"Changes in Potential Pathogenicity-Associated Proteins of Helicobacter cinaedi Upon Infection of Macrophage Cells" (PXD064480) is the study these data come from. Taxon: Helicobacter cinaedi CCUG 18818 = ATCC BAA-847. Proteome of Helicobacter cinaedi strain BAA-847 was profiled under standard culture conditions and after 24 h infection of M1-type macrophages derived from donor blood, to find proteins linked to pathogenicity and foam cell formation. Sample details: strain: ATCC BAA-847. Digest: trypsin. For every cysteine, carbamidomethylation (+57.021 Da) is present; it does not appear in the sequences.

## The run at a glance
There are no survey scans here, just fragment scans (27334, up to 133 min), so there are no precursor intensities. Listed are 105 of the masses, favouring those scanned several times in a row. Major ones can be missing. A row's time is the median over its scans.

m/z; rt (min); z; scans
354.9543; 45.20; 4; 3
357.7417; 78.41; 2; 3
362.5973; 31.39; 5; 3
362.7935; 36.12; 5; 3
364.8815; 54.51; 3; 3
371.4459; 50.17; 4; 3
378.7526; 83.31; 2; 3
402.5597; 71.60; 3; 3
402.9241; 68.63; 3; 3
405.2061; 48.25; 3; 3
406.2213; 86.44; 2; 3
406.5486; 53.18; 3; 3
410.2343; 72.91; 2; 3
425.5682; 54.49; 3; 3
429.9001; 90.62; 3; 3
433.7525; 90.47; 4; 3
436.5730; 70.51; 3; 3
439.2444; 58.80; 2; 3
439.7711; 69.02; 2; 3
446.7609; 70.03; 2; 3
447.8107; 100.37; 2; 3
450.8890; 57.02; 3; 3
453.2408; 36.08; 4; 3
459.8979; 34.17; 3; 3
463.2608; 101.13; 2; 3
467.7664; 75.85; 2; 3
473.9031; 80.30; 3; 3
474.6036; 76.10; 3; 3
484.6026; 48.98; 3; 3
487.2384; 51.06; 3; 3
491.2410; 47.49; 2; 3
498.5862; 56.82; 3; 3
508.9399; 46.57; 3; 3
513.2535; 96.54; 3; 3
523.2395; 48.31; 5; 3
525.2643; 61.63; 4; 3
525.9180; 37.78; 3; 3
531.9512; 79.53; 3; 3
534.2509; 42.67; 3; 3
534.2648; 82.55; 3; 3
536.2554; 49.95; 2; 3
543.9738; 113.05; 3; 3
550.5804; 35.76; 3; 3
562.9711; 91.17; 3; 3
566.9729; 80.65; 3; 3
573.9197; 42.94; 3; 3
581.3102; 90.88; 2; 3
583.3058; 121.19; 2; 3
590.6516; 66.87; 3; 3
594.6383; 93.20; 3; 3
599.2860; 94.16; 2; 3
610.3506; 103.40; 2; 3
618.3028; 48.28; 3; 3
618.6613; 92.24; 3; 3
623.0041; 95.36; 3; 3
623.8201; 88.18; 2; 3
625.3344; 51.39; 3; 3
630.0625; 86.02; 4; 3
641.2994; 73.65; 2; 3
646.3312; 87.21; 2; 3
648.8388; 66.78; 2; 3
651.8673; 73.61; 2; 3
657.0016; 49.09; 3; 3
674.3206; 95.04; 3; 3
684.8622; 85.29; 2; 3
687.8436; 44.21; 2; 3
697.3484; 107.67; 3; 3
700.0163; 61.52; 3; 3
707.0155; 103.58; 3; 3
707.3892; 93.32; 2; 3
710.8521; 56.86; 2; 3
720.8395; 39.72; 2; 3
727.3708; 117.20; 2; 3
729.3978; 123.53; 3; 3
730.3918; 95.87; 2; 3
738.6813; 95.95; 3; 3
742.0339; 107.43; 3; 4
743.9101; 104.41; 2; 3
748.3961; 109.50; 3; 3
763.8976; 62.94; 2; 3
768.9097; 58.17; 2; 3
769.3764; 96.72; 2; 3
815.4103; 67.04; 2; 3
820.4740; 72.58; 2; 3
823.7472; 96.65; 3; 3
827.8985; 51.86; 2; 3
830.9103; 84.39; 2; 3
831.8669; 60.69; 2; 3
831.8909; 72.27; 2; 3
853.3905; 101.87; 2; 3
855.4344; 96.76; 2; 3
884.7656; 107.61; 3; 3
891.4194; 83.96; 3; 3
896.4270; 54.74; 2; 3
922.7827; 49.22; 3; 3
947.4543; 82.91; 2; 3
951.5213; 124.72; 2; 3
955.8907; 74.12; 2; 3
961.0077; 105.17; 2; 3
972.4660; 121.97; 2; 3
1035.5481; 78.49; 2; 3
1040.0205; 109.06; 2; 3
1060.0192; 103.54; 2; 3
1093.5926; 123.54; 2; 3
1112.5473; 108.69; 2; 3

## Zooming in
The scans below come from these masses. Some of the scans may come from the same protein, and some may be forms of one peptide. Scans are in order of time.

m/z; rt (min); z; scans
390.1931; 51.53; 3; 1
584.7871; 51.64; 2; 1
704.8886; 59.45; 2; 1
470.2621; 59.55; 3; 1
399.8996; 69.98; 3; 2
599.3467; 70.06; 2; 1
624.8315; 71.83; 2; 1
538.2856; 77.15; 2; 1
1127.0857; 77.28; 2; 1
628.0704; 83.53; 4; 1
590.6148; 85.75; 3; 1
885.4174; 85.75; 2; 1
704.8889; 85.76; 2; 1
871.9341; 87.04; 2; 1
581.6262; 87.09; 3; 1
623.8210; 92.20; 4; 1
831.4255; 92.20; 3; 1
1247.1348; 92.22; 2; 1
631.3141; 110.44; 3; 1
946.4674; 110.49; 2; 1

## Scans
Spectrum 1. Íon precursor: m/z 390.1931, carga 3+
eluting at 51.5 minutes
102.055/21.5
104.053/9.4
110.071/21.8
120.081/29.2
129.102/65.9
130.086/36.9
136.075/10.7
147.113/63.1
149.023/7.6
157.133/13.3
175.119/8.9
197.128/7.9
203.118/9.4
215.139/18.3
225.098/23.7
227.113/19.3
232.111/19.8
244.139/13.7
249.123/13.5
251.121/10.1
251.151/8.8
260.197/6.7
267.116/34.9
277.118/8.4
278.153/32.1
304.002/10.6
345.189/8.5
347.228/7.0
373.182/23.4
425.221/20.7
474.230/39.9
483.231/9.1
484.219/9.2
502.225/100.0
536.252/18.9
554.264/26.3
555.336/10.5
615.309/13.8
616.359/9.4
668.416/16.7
Peak identities: 147.113 [y1] | 278.153 [y2] | 425.221 [y3] | 554.264 [y4] | 244.139 [b2] | 373.182 [b3] | 502.225 [b4] | 615.309 [b5] | 129.102 [y1-18] | 130.086 [y1-17] | 536.252 [y4-18] | 227.113 [b2-17] | 484.219 [b4-18] | 345.189 [a3] | 474.230 [a4] | 249.123 [int EF-28] | 277.118 [int EF] | 102.055 [E immonium] | 104.053 [M immonium] | 120.081 [F immonium]
ID: SREEIEFMK
Reliability: 0.99
Next best: none found
Protein: DUF3972 domain-containing protein (HCBAA847_0420, A0AAI8MHN8)

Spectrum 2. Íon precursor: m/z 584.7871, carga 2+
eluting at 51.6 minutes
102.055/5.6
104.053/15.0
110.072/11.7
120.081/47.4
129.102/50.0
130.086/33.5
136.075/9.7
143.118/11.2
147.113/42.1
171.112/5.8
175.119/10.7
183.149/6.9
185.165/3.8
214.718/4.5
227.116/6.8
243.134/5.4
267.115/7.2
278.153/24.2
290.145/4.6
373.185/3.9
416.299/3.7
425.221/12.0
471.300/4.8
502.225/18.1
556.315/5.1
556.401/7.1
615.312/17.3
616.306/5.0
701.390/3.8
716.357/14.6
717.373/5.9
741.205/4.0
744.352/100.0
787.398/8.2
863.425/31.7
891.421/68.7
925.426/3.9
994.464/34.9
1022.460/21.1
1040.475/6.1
The same neutral mass as scan 1, in a different charge state and at about the same time. Recurring here: that scan's b3, b4, b5, y1, y2 and y3.
Peak identities: 147.113 [y1] | 278.153 [y2] | 425.221 [y3] | 925.426 [y7] | 373.185 [b3] | 502.225 [b4] | 615.312 [b5] | 744.352 [b6] | 891.421 [b7] | 1022.460 [b8] | 129.102 [y1-18] | 130.086 [y1-17] | 227.116 [b2-17] | 716.357 [a6] | 863.425 [a7] | 994.464 [a8] | 243.134 [int EI] | 102.055 [E immonium] | 104.053 [M immonium] | 120.081 [F immonium]
ID: SREEIEFMK
Reliability: 0.99
Next best: none found
Protein: DUF3972 domain-containing protein (HCBAA847_0420, A0AAI8MHN8)

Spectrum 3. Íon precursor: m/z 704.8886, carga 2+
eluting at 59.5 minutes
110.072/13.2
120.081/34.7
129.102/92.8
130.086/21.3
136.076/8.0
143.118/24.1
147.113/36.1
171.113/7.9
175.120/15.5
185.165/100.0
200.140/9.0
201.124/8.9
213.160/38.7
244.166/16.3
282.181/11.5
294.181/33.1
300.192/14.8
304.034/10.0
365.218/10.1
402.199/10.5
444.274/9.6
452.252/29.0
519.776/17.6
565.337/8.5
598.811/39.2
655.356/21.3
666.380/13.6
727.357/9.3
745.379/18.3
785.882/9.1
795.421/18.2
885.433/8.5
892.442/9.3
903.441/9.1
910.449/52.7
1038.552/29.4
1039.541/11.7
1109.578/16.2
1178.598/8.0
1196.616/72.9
Peak identities: 147.113 [y1] | 294.181 [y2] | 365.218 [y3] | 452.252 [y4] | 565.337 [y5] | 666.380 [y6] | 795.421 [y7] | 910.449 [y8] | 1038.552 [y9] | 519.776 [y9^2+] | 1109.578 [y10] | 1196.616 [y11] | 598.811 [y11^2+] | 655.356 [y12^2+] | 213.160 [b2] | 300.192 [b3] | 129.102 [y1-18] | 130.086 [y1-17] | 892.442 [y8-18] | 1178.598 [y11-18] | 282.181 [b3-18] | 185.165 [a2] | 200.140 [int AK] | 201.124 [int IS] | 402.199 [int SAKD] | 120.081 [F immonium]
ID: VISAKDETISAFK
Reliability: 0.99
Next best: none found
Protein: DUF3972 domain-containing protein (HCBAA847_0420, A0AAI8MHN8)

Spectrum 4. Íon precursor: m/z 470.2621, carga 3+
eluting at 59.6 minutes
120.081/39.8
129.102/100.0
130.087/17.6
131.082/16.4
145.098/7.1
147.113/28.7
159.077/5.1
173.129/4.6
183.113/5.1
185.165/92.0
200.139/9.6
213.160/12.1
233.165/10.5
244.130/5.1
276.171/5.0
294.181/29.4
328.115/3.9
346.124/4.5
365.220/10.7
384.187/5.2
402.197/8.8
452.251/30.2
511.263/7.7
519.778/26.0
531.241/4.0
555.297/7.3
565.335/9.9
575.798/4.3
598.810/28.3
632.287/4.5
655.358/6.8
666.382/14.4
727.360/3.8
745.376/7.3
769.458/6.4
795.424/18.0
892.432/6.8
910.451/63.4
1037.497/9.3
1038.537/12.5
Same neutral mass as scan 3, in a different charge state and at about the same time. The peaks in common include scan 3's y4, y5, y6, y7, y8, y9^2+, y11^2+ and y12^2+.
Peak identities: 147.113 [y1] | 294.181 [y2] | 365.220 [y3] | 183.113 [y3^2+] | 452.251 [y4] | 565.335 [y5] | 666.382 [y6] | 795.424 [y7] | 910.451 [y8] | 519.778 [y9^2+] | 555.297 [y10^2+] | 598.810 [y11^2+] | 655.358 [y12^2+] | 213.160 [b2] | 129.102 [y1-18] | 130.087 [y1-17] | 276.171 [y2-18] | 511.263 [y9-17^2+] | 185.165 [a2] | 131.082 [int SA-28] | 159.077 [int SA] | 200.139 [int AK] | 244.130 [int KD] | 328.115 [int DET-18] | 346.124 [int DET] | 402.197 [int SAKD] | 120.081 [F immonium]
ID: VISAKDETISAFK
Reliability: 0.99
Next best: none found
Protein: DUF3972 domain-containing protein (HCBAA847_0420, A0AAI8MHN8)

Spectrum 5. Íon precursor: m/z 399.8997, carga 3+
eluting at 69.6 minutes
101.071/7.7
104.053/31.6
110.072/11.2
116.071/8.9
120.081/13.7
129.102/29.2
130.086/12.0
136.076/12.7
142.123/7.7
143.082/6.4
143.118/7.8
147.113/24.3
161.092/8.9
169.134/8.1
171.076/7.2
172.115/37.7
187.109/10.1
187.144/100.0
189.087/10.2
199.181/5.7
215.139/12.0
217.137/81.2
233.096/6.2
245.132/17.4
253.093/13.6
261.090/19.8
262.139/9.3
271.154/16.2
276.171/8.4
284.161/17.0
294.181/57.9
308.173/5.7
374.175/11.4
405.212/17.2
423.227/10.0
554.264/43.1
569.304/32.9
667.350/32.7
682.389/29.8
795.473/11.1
Peak identities: 147.113 [y1] | 262.139 [y2] | 569.304 [y5] | 682.389 [y6] | 795.473 [y7] | 215.139 [b2] | 129.102 [y1-18] | 130.086 [y1-17] | 284.161 [b3-18] | 187.144 [a2] | 308.173 [int GLH] | 110.072 [H immonium]
ID: TISTILGLHDK
Reliability: 0.99
Next best: none found
Protein: DUF3972 domain-containing protein (HCBAA847_0420, A0AAI8MHN8)

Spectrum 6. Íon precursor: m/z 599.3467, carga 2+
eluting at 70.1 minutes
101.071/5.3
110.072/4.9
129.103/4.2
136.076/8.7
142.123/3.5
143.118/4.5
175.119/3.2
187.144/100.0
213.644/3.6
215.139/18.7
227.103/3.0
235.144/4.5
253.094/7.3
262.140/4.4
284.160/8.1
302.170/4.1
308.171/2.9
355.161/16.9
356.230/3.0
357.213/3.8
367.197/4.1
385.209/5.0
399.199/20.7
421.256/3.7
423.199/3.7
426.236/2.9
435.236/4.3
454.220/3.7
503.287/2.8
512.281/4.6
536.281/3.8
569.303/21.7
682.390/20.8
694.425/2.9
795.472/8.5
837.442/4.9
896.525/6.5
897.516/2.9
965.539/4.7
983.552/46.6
Same neutral mass as scan 5, in a different charge state and at about the same time. The peaks in common include scan 5's b2, y2, y5, y6 and y7.
Peak identities: 262.140 [y2] | 399.199 [y3] | 512.281 [y4] | 569.303 [y5] | 682.390 [y6] | 795.472 [y7] | 896.525 [y8] | 983.552 [y9] | 215.139 [b2] | 302.170 [b3] | 129.103 [y1-18] | 965.539 [y9-18] | 284.160 [b3-18] | 385.209 [b4-18] | 187.144 [a2] | 253.094 [int HD] | 308.171 [int GLH] | 421.256 [int LGLH] | 423.199 [int GLHD] | 110.072 [H immonium]
ID: TISTILGLHDK
Reliability: 0.99
Next best: none found
Protein: DUF3972 domain-containing protein (HCBAA847_0420, A0AAI8MHN8)

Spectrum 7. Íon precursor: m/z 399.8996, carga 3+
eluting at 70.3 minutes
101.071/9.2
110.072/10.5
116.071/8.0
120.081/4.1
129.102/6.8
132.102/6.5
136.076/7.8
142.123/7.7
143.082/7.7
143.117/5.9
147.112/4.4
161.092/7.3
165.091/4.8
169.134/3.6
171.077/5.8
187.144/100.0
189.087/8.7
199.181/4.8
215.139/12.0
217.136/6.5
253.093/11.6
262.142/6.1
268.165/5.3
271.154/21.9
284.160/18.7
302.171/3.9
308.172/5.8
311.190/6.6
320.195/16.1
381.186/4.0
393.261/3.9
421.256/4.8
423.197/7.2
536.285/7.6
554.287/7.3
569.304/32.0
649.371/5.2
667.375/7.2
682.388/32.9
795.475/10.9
Same precursor as scan 5. Recurring here: scan 5's b2, y1, y2, y5, y6 and y7.
Peak identities: 147.112 [y1] | 262.142 [y2] | 569.304 [y5] | 682.388 [y6] | 795.475 [y7] | 215.139 [b2] | 302.171 [b3] | 129.102 [y1-18] | 381.186 [y3-18] | 284.160 [b3-18] | 187.144 [a2] | 161.092 [int ST-28] | 171.077 [int ST-18] | 189.087 [int ST] | 253.093 [int HD] | 308.172 [int GLH] | 421.256 [int LGLH] | 423.197 [int GLHD] | 110.072 [H immonium]
ID: TISTILGLHDK
Reliability: 0.99
Next best: none found
Protein: DUF3972 domain-containing protein (HCBAA847_0420, A0AAI8MHN8)

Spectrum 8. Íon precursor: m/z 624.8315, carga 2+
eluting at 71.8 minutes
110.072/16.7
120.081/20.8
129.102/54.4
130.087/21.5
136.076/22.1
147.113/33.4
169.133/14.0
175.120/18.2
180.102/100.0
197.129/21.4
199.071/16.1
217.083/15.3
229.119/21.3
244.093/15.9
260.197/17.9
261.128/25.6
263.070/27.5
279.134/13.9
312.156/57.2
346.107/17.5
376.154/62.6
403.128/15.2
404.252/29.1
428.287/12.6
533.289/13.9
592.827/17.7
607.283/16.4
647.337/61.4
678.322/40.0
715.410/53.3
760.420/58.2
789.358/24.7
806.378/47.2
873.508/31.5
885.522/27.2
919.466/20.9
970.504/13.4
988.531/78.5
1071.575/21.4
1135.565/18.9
Peak identities: 147.113 [y1] | 260.197 [y2] | 404.252 [y4] | 533.289 [y5] | 647.337 [y6] | 760.420 [y7] | 873.508 [y8] | 988.531 [y9] | 1135.565 [y10] | 261.128 [b2] | 376.154 [b3] | 129.102 [y1-18] | 130.087 [y1-17] | 1071.575 [y10-64] | 197.129 [b2-64] | 312.156 [b3-64] | 592.827 [parent-64^2+]
ID: IM(+15.99)DLINEGSIK
Reliability: 0.99
Next best: none found
Protein: DUF3972 domain-containing protein (HCBAA847_0420, A0AAI8MHN8)

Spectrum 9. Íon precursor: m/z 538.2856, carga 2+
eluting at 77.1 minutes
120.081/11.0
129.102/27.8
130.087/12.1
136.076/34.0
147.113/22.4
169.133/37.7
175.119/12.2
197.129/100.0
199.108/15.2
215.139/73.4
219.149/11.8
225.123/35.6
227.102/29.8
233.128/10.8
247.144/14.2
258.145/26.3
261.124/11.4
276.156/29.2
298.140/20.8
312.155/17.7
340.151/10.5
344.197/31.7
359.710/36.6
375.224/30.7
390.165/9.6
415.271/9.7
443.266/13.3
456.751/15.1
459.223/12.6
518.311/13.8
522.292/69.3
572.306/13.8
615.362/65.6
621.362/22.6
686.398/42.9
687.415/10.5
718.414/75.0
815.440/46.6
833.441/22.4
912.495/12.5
Peak identities: 147.113 [y1] | 276.156 [y2] | 375.224 [y3] | 522.292 [y4] | 621.362 [y5] | 718.414 [y6] | 359.710 [y6^2+] | 833.441 [y7] | 129.102 [y1-18] | 130.087 [y1-17] | 258.145 [y2-18] | 225.123 [b2-18] | 340.151 [b3-18] | 215.139 [a2] | 169.133 [int PV-28] | 197.129 [int PV] | 219.149 [int VF-28] | 247.144 [int VF] | 312.155 [int DPV] | 344.197 [int PVF] | 443.266 [int PVFV] | 459.223 [int DPVF] | 572.306 [int PVFVE] | 120.081 [F immonium]
ID: ELDPVFVEK
Reliability: 0.99
Next best: none found
Protein: DUF3972 domain-containing protein (HCBAA847_0420, A0AAI8MHN8)

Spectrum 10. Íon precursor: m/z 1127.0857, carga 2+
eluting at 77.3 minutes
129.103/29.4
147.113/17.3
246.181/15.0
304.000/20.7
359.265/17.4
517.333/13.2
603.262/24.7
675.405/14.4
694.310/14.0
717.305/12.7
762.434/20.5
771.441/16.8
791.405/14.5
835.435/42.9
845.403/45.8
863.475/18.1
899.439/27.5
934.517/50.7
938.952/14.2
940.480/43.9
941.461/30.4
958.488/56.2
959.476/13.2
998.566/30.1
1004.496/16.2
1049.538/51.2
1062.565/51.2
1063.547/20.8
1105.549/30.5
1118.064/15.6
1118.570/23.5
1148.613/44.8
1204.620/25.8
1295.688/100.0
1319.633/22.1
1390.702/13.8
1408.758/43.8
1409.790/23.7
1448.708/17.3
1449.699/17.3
Peak identities: 147.113 [y1] | 246.181 [y2] | 359.265 [y3] | 517.333 [y5] | 675.405 [y7] | 762.434 [y8] | 863.475 [y9] | 934.517 [y10] | 1049.538 [y11] | 1148.613 [y12] | 1295.688 [y13] | 1408.758 [y14] | 603.262 [b5] | 717.305 [b6] | 845.403 [b7] | 958.488 [b8] | 1105.549 [b9] | 1204.620 [b10] | 1319.633 [b11] | 1390.702 [b12] | 1004.496 [b19^2+] | 129.103 [y1-18] | 940.480 [b8-18] | 941.461 [b8-17] | 938.952 [b18-18^2+] | 1118.064 [parent-18^2+] | 1118.570 [parent-17^2+]
ID: SKEEENKIFVDATSGTSALVK
Reliability: 0.99
Next best: none found
Protein: DUF3972 domain-containing protein (HCBAA847_0420, A0AAI8MHN8)

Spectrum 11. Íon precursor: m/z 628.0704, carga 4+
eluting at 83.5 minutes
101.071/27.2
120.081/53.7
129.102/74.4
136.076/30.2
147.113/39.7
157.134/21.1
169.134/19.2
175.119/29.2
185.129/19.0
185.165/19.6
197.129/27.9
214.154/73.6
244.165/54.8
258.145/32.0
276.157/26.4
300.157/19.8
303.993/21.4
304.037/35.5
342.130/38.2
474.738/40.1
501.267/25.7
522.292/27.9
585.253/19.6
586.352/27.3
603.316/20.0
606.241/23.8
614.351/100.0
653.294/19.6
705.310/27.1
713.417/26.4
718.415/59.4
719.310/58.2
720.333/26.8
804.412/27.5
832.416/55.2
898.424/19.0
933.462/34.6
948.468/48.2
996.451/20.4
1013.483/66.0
Peak identities: 147.113 [y1] | 276.157 [y2] | 522.292 [y4] | 718.415 [y6] | 898.424 [y16^2+] | 501.267 [b5] | 614.351 [b6] | 713.417 [b7] | 129.102 [y1-18] | 258.145 [y2-18] | 586.352 [a6] | 120.081 [F immonium]
ID: KVESGLVSADM(+15.99)N(+0.98)GKELDPVFVEK via the M+1 peak
Reliability: 0.90
Next best: none found
Protein: DUF3972 domain-containing protein (HCBAA847_0420, A0AAI8MHN8)

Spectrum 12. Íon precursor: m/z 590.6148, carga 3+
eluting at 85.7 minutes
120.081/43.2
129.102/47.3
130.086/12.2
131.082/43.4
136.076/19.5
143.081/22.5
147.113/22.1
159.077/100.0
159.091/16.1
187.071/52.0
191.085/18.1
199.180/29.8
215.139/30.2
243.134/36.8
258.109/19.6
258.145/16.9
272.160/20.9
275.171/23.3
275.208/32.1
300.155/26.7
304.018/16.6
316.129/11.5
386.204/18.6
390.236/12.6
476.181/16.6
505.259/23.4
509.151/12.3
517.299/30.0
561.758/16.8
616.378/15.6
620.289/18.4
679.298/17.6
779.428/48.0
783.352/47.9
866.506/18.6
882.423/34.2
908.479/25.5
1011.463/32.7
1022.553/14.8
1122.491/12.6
Peak identities: 147.113 [y1] | 275.208 [y2] | 390.236 [y3] | 505.259 [y4] | 620.289 [y5] | 783.352 [y6] | 882.423 [y7] | 1011.463 [y8] | 679.298 [y11^2+] | 187.071 [b2] | 300.155 [b3] | 129.102 [y1-18] | 130.086 [y1-17] | 1122.491 [y9-17] | 159.077 [a2] | 272.160 [a3] | 258.109 [int QE] | 476.181 [int SMQE] | 509.151 [int YDDD] | 136.076 [Y immonium]
ID: DALISMQEVYDDDKK
Reliability: 0.99
Next best: none found
Protein: DUF3972 domain-containing protein (HCBAA847_0420, A0AAI8MHN8)

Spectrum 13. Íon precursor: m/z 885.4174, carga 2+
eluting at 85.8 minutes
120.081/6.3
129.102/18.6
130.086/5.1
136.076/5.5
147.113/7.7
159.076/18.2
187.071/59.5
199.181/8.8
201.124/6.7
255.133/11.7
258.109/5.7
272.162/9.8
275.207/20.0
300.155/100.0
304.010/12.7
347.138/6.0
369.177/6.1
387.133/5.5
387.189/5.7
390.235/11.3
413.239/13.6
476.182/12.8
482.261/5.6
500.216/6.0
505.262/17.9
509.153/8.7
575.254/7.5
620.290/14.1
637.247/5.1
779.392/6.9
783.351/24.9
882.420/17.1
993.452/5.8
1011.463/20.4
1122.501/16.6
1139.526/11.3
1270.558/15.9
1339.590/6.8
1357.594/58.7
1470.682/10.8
The same neutral mass as scan 12, in a different charge state and at about the same time. Recurring here: that scan's y1, y2, y3, y4, y5, y6, y7 and y8.
Peak identities: 147.113 [y1] | 275.207 [y2] | 390.235 [y3] | 505.262 [y4] | 620.290 [y5] | 783.351 [y6] | 882.420 [y7] | 1011.463 [y8] | 1139.526 [y9] | 1270.558 [y10] | 1357.594 [y11] | 1470.682 [y12] | 187.071 [b2] | 300.155 [b3] | 413.239 [b4] | 129.102 [y1-18] | 130.086 [y1-17] | 993.452 [y8-18] | 1122.501 [y9-17] | 1339.590 [y11-18] | 482.261 [b5-18] | 159.076 [a2] | 272.162 [a3] | 201.124 [int IS] | 258.109 [int QE] | 347.138 [int SMQ] | 476.182 [int SMQE] | 509.153 [int YDDD] | 136.076 [Y immonium]
ID: DALISMQEVYDDDKK
Reliability: 0.99
Next best: none found
Protein: DUF3972 domain-containing protein (HCBAA847_0420, A0AAI8MHN8)

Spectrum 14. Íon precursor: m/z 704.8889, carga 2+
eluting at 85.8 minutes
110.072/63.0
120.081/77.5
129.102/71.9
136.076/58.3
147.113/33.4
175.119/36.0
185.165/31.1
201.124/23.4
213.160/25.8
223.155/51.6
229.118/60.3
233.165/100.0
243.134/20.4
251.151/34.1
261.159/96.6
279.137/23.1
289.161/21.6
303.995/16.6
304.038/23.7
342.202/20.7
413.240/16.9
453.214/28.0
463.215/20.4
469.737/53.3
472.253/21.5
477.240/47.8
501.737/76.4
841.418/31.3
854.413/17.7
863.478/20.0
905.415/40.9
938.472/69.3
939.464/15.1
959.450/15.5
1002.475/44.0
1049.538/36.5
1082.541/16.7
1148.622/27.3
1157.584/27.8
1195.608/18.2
Relative to scan 10, the neutral mass is about 844.39 Da lighter. Shared peaks include that scan's y1, y9, y11 and y12. Shifted by that mass: scan 10's b9 to 261.159 (b2 here).
Peak identities: 147.113 [y1] | 863.478 [y9] | 1049.538 [y11] | 1148.622 [y12] | 261.159 [b2] | 129.102 [y1-18] | 233.165 [a2] | 120.081 [F immonium]
ID: IFVDATSGTSALVK
Reliability: 0.90
Next best: none found
Protein: DUF3972 domain-containing protein (HCBAA847_0420, A0AAI8MHN8)

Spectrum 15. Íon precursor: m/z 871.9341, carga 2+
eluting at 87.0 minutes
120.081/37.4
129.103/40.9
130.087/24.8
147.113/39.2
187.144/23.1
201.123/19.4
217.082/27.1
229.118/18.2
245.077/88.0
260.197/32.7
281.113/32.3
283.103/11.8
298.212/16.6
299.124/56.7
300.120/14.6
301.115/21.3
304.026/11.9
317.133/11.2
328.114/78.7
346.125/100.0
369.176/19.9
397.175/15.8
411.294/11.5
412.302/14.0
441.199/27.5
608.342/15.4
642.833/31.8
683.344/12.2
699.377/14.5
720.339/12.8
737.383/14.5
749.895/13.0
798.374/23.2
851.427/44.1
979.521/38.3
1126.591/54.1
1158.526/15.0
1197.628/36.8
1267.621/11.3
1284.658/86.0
Peak identities: 147.113 [y1] | 260.197 [y2] | 608.342 [y5] | 737.383 [y6] | 851.427 [y7] | 979.521 [y8] | 1126.591 [y9] | 1197.628 [y10] | 1284.658 [y11] | 642.833 [y11^2+] | 699.377 [y12^2+] | 749.895 [y13^2+] | 245.077 [b2] | 346.125 [b3] | 129.103 [y1-18] | 130.087 [y1-17] | 1267.621 [y11-17] | 328.114 [b3-18] | 441.199 [b4-18] | 217.082 [a2] | 201.123 [int IS] | 120.081 [F immonium]
ID: DETISAFKNENSFLK
Reliability: 0.99
Next best: none found
Protein: DUF3972 domain-containing protein (HCBAA847_0420, A0AAI8MHN8)

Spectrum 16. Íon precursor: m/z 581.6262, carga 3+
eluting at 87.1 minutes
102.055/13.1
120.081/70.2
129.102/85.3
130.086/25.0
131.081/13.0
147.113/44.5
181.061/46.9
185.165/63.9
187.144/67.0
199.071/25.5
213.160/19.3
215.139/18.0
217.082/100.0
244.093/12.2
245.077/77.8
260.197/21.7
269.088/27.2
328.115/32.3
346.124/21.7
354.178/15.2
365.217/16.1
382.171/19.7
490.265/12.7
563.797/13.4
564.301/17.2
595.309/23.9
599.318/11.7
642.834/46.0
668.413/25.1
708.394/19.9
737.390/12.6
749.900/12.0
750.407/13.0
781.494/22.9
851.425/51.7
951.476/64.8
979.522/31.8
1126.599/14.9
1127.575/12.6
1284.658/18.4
The same neutral mass as scan 15, at another charge and at about the same time. Recurring here: scan 15's y2, y6, y7, y8, y9, y11, y11^2+ and y13^2+.
Peak identities: 147.113 [y1] | 260.197 [y2] | 737.390 [y6] | 851.425 [y7] | 979.522 [y8] | 490.265 [y8^2+] | 1126.599 [y9] | 563.797 [y9^2+] | 599.318 [y10^2+] | 1284.658 [y11] | 642.834 [y11^2+] | 749.900 [y13^2+] | 245.077 [b2] | 346.124 [b3] | 129.102 [y1-18] | 130.086 [y1-17] | 328.115 [b3-18] | 217.082 [a2] | 187.144 [int TI-28] | 215.139 [int TI] | 244.093 [int NE] | 102.055 [E immonium] | 120.081 [F immonium] | 564.301 [y9^2+ iso1] | 750.407 [y13^2+ iso1]
ID: DETISAFKNENSFLK
Reliability: 0.99
Next best: none found
Protein: DUF3972 domain-containing protein (HCBAA847_0420, A0AAI8MHN8)

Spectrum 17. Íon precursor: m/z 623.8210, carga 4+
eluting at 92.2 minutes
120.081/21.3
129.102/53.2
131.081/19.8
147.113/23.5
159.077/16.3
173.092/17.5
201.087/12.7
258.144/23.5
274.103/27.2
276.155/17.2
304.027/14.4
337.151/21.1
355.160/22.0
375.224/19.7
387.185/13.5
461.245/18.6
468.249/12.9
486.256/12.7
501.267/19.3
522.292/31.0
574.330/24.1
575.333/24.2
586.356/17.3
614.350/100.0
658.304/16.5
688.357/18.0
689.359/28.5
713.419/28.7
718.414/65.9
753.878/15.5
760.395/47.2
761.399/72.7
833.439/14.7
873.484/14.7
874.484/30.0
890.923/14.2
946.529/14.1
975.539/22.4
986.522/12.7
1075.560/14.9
Against scan 9, this peptide measures about 1416.70 Da heavier. Recurring here: scan 9's y1, y2, y3, y4, y6 and y7.
Peak identities: 147.113 [y1] | 276.155 [y2] | 375.224 [y3] | 522.292 [y4] | 718.414 [y6] | 833.439 [y7] | 946.529 [y8] | 1075.560 [y9] | 688.357 [y12^2+] | 753.878 [y13^2+] | 501.267 [b5] | 614.350 [b6] | 713.419 [b7] | 986.522 [b10] | 129.102 [y1-18] | 258.144 [y2-18] | 586.356 [a6] | 131.081 [int SA-28] | 159.077 [int SA] | 274.103 [int ESG] | 387.185 [int ESGL] | 486.256 [int KELD] | 120.081 [F immonium]
ID: KVESGLVSADMN(+0.98)GKELDPVFVEK
Reliability: 0.95
Next best: none found
Protein: DUF3972 domain-containing protein (HCBAA847_0420, A0AAI8MHN8)

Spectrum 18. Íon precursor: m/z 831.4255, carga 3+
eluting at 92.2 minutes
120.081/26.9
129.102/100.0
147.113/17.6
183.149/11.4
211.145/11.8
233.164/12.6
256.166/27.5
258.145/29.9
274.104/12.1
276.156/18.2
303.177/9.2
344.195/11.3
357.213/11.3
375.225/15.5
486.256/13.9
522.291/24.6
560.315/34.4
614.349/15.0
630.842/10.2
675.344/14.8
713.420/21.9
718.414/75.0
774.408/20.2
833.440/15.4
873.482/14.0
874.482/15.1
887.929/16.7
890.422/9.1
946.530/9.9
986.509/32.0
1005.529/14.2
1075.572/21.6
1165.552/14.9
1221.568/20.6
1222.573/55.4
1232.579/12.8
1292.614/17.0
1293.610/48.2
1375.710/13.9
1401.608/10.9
Same neutral mass as scan 17, in a different charge state and at about the same time. Shared peaks include that scan's y1, y2, y3, y4, y6, y7, y8 and y9.
Peak identities: 147.113 [y1] | 276.156 [y2] | 375.225 [y3] | 522.291 [y4] | 718.414 [y6] | 833.440 [y7] | 946.530 [y8] | 1075.572 [y9] | 630.842 [y11^2+] | 1375.710 [y12] | 890.422 [y16^2+] | 357.213 [b3] | 614.349 [b6] | 713.420 [b7] | 986.509 [b10] | 1232.579 [b12] | 887.929 [b17^2+] | 129.102 [y1-18] | 258.145 [y2-18] | 211.145 [b2-17] | 274.104 [int ESG] | 344.195 [int PVF] | 486.256 [int KELD] | 120.081 [F immonium]
ID: KVESGLVSADMN(+0.98)GKELDPVFVEK
Reliability: 0.99
Next best: none found
Protein: DUF3972 domain-containing protein (HCBAA847_0420, A0AAI8MHN8)

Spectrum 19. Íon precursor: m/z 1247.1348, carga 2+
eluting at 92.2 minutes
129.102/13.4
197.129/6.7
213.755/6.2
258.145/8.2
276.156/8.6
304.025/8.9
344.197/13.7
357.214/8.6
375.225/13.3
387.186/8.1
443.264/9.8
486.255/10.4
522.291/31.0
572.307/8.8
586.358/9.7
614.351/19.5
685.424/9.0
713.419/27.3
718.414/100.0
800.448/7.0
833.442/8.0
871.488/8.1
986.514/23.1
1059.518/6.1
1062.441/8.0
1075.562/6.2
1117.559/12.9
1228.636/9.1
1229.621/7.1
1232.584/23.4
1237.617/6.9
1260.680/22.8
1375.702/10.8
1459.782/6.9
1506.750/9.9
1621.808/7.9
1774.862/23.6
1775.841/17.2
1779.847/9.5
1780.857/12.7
Peak identities: 276.156 [y2] | 375.225 [y3] | 522.291 [y4] | 718.414 [y6] | 833.442 [y7] | 1075.562 [y9] | 1260.680 [y11] | 1375.702 [y12] | 1506.750 [y13] | 1779.847 [y16] | 357.214 [b3] | 614.351 [b6] | 713.419 [b7] | 800.448 [b8] | 871.488 [b9] | 986.514 [b10] | 1117.559 [b11] | 1232.584 [b12] | 1774.862 [b17] | 1059.518 [b20^2+] | 129.102 [y1-18] | 258.145 [y2-18] | 586.358 [a6] | 685.424 [a7] | 1237.617 [parent-18^2+] | 197.129 [int PV] | 344.197 [int PVF] | 387.186 [int ESGL] | 443.264 [int PVFV] | 486.255 [int KELD] | 572.307 [int PVFVE] | 1780.857 [y16 iso1]
ID: KVESGLVSADMN(+0.98)GKELDPVFVEK via the M+1 peak
Reliability: 0.90
Next best: none found
Protein: DUF3972 domain-containing protein (HCBAA847_0420, A0AAI8MHN8)

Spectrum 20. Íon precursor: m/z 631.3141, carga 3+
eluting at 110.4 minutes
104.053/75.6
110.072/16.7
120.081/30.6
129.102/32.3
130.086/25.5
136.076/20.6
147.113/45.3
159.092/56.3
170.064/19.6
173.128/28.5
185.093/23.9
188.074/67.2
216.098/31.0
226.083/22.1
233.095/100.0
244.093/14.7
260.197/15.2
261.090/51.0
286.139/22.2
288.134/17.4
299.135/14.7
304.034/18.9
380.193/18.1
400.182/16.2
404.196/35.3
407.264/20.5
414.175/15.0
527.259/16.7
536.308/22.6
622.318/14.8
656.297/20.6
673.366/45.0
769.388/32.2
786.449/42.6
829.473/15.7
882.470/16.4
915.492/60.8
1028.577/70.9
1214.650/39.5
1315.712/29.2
Peak identities: 147.113 [y1] | 260.197 [y2] | 407.264 [y3] | 536.308 [y4] | 673.366 [y5] | 786.449 [y6] | 915.492 [y7] | 1028.577 [y8] | 1214.650 [y9] | 1315.712 [y10] | 261.090 [b2] | 129.102 [y1-18] | 130.086 [y1-17] | 233.095 [a2] | 216.098 [int NT] | 226.083 [int EN-18] | 244.093 [int EN] | 288.134 [int TW] | 380.193 [int ELH] | 414.175 [int HEF] | 527.259 [int LHEF] | 104.053 [M immonium] | 110.072 [H immonium] | 120.081 [F immonium] | 159.092 [W immonium]
ID: MENTTTWLELHEFIK
Reliability: 0.99
Next best: none found
Protein: DUF3972 domain-containing protein (HCBAA847_0420, A0AAI8MHN8)

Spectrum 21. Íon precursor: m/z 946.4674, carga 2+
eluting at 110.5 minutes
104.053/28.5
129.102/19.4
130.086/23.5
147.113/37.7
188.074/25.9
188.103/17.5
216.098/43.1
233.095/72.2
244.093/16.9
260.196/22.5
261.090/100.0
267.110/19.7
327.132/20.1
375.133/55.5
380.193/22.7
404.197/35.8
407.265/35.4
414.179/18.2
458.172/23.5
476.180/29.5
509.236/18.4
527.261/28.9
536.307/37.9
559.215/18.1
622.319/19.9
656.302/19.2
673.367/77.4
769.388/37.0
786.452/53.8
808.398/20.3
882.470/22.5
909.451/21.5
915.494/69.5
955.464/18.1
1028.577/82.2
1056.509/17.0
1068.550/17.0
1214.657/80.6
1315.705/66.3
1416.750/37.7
The same neutral mass as scan 20, in a different charge state and at about the same time. Shared peaks include scan 20's y3, y4, y5, y6, y7, y8, y9 and y10.
Peak identities: 147.113 [y1] | 260.196 [y2] | 407.265 [y3] | 536.307 [y4] | 673.367 [y5] | 786.452 [y6] | 915.494 [y7] | 1028.577 [y8] | 1214.657 [y9] | 1315.705 [y10] | 1416.750 [y11] | 261.090 [b2] | 375.133 [b3] | 476.180 [b4] | 129.102 [y1-18] | 130.086 [y1-17] | 458.172 [b4-18] | 559.215 [b5-18] | 233.095 [a2] | 188.103 [int NT-28] | 216.098 [int NT] | 244.093 [int EN] | 267.110 [int HE] | 380.193 [int ELH] | 414.179 [int HEF] | 509.236 [int ELHE] | 527.261 [int LHEF] | 104.053 [M immonium]
ID: MENTTTWLELHEFIK
Reliability: 0.99
Next best: none found
Protein: DUF3972 domain-containing protein (HCBAA847_0420, A0AAI8MHN8)

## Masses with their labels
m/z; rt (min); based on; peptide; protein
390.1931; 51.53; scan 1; SREEIEFMK; DUF3972 domain-containing protein (A0AAI8MHN8)
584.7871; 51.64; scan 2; SREEIEFMK; DUF3972 domain-containing protein (A0AAI8MHN8)
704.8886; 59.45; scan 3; VISAKDETISAFK; DUF3972 domain-containing protein (A0AAI8MHN8)
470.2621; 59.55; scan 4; VISAKDETISAFK; DUF3972 domain-containing protein (A0AAI8MHN8)
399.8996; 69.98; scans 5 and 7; TISTILGLHDK; DUF3972 domain-containing protein (A0AAI8MHN8)
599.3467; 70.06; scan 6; TISTILGLHDK; DUF3972 domain-containing protein (A0AAI8MHN8)
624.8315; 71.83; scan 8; IM(+15.99)DLINEGSIK; DUF3972 domain-containing protein (A0AAI8MHN8)
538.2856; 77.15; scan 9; ELDPVFVEK; DUF3972 domain-containing protein (A0AAI8MHN8)
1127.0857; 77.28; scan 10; SKEEENKIFVDATSGTSALVK; DUF3972 domain-containing protein (A0AAI8MHN8)
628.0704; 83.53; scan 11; KVESGLVSADM(+15.99)N(+0.98)GKELDPVFVEK via the M+1 peak; DUF3972 domain-containing protein (A0AAI8MHN8)
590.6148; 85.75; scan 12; DALISMQEVYDDDKK; DUF3972 domain-containing protein (A0AAI8MHN8)
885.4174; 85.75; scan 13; DALISMQEVYDDDKK; DUF3972 domain-containing protein (A0AAI8MHN8)
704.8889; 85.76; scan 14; IFVDATSGTSALVK; DUF3972 domain-containing protein (A0AAI8MHN8)
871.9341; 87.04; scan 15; DETISAFKNENSFLK; DUF3972 domain-containing protein (A0AAI8MHN8)
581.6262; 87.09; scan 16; DETISAFKNENSFLK; DUF3972 domain-containing protein (A0AAI8MHN8)
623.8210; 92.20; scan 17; KVESGLVSADMN(+0.98)GKELDPVFVEK; DUF3972 domain-containing protein (A0AAI8MHN8)
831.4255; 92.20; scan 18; KVESGLVSADMN(+0.98)GKELDPVFVEK; DUF3972 domain-containing protein (A0AAI8MHN8)
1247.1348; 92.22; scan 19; KVESGLVSADMN(+0.98)GKELDPVFVEK via the M+1 peak; DUF3972 domain-containing protein (A0AAI8MHN8)
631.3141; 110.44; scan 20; MENTTTWLELHEFIK; DUF3972 domain-containing protein (A0AAI8MHN8)
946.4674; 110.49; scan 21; MENTTTWLELHEFIK; DUF3972 domain-containing protein (A0AAI8MHN8)

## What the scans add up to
- Scans 1, 2, 3, 4, 5, 6, 7, 8, 9, 10, 11, 12, 13, 14, 15, 16, 17, 18, 19, 20 and 21: 11 peptides of DUF3972 domain-containing protein (HCBAA847_0420, A0AAI8MHN8). These scans cover residues 1-15, 24-124 and 136-144 of its 161 residues.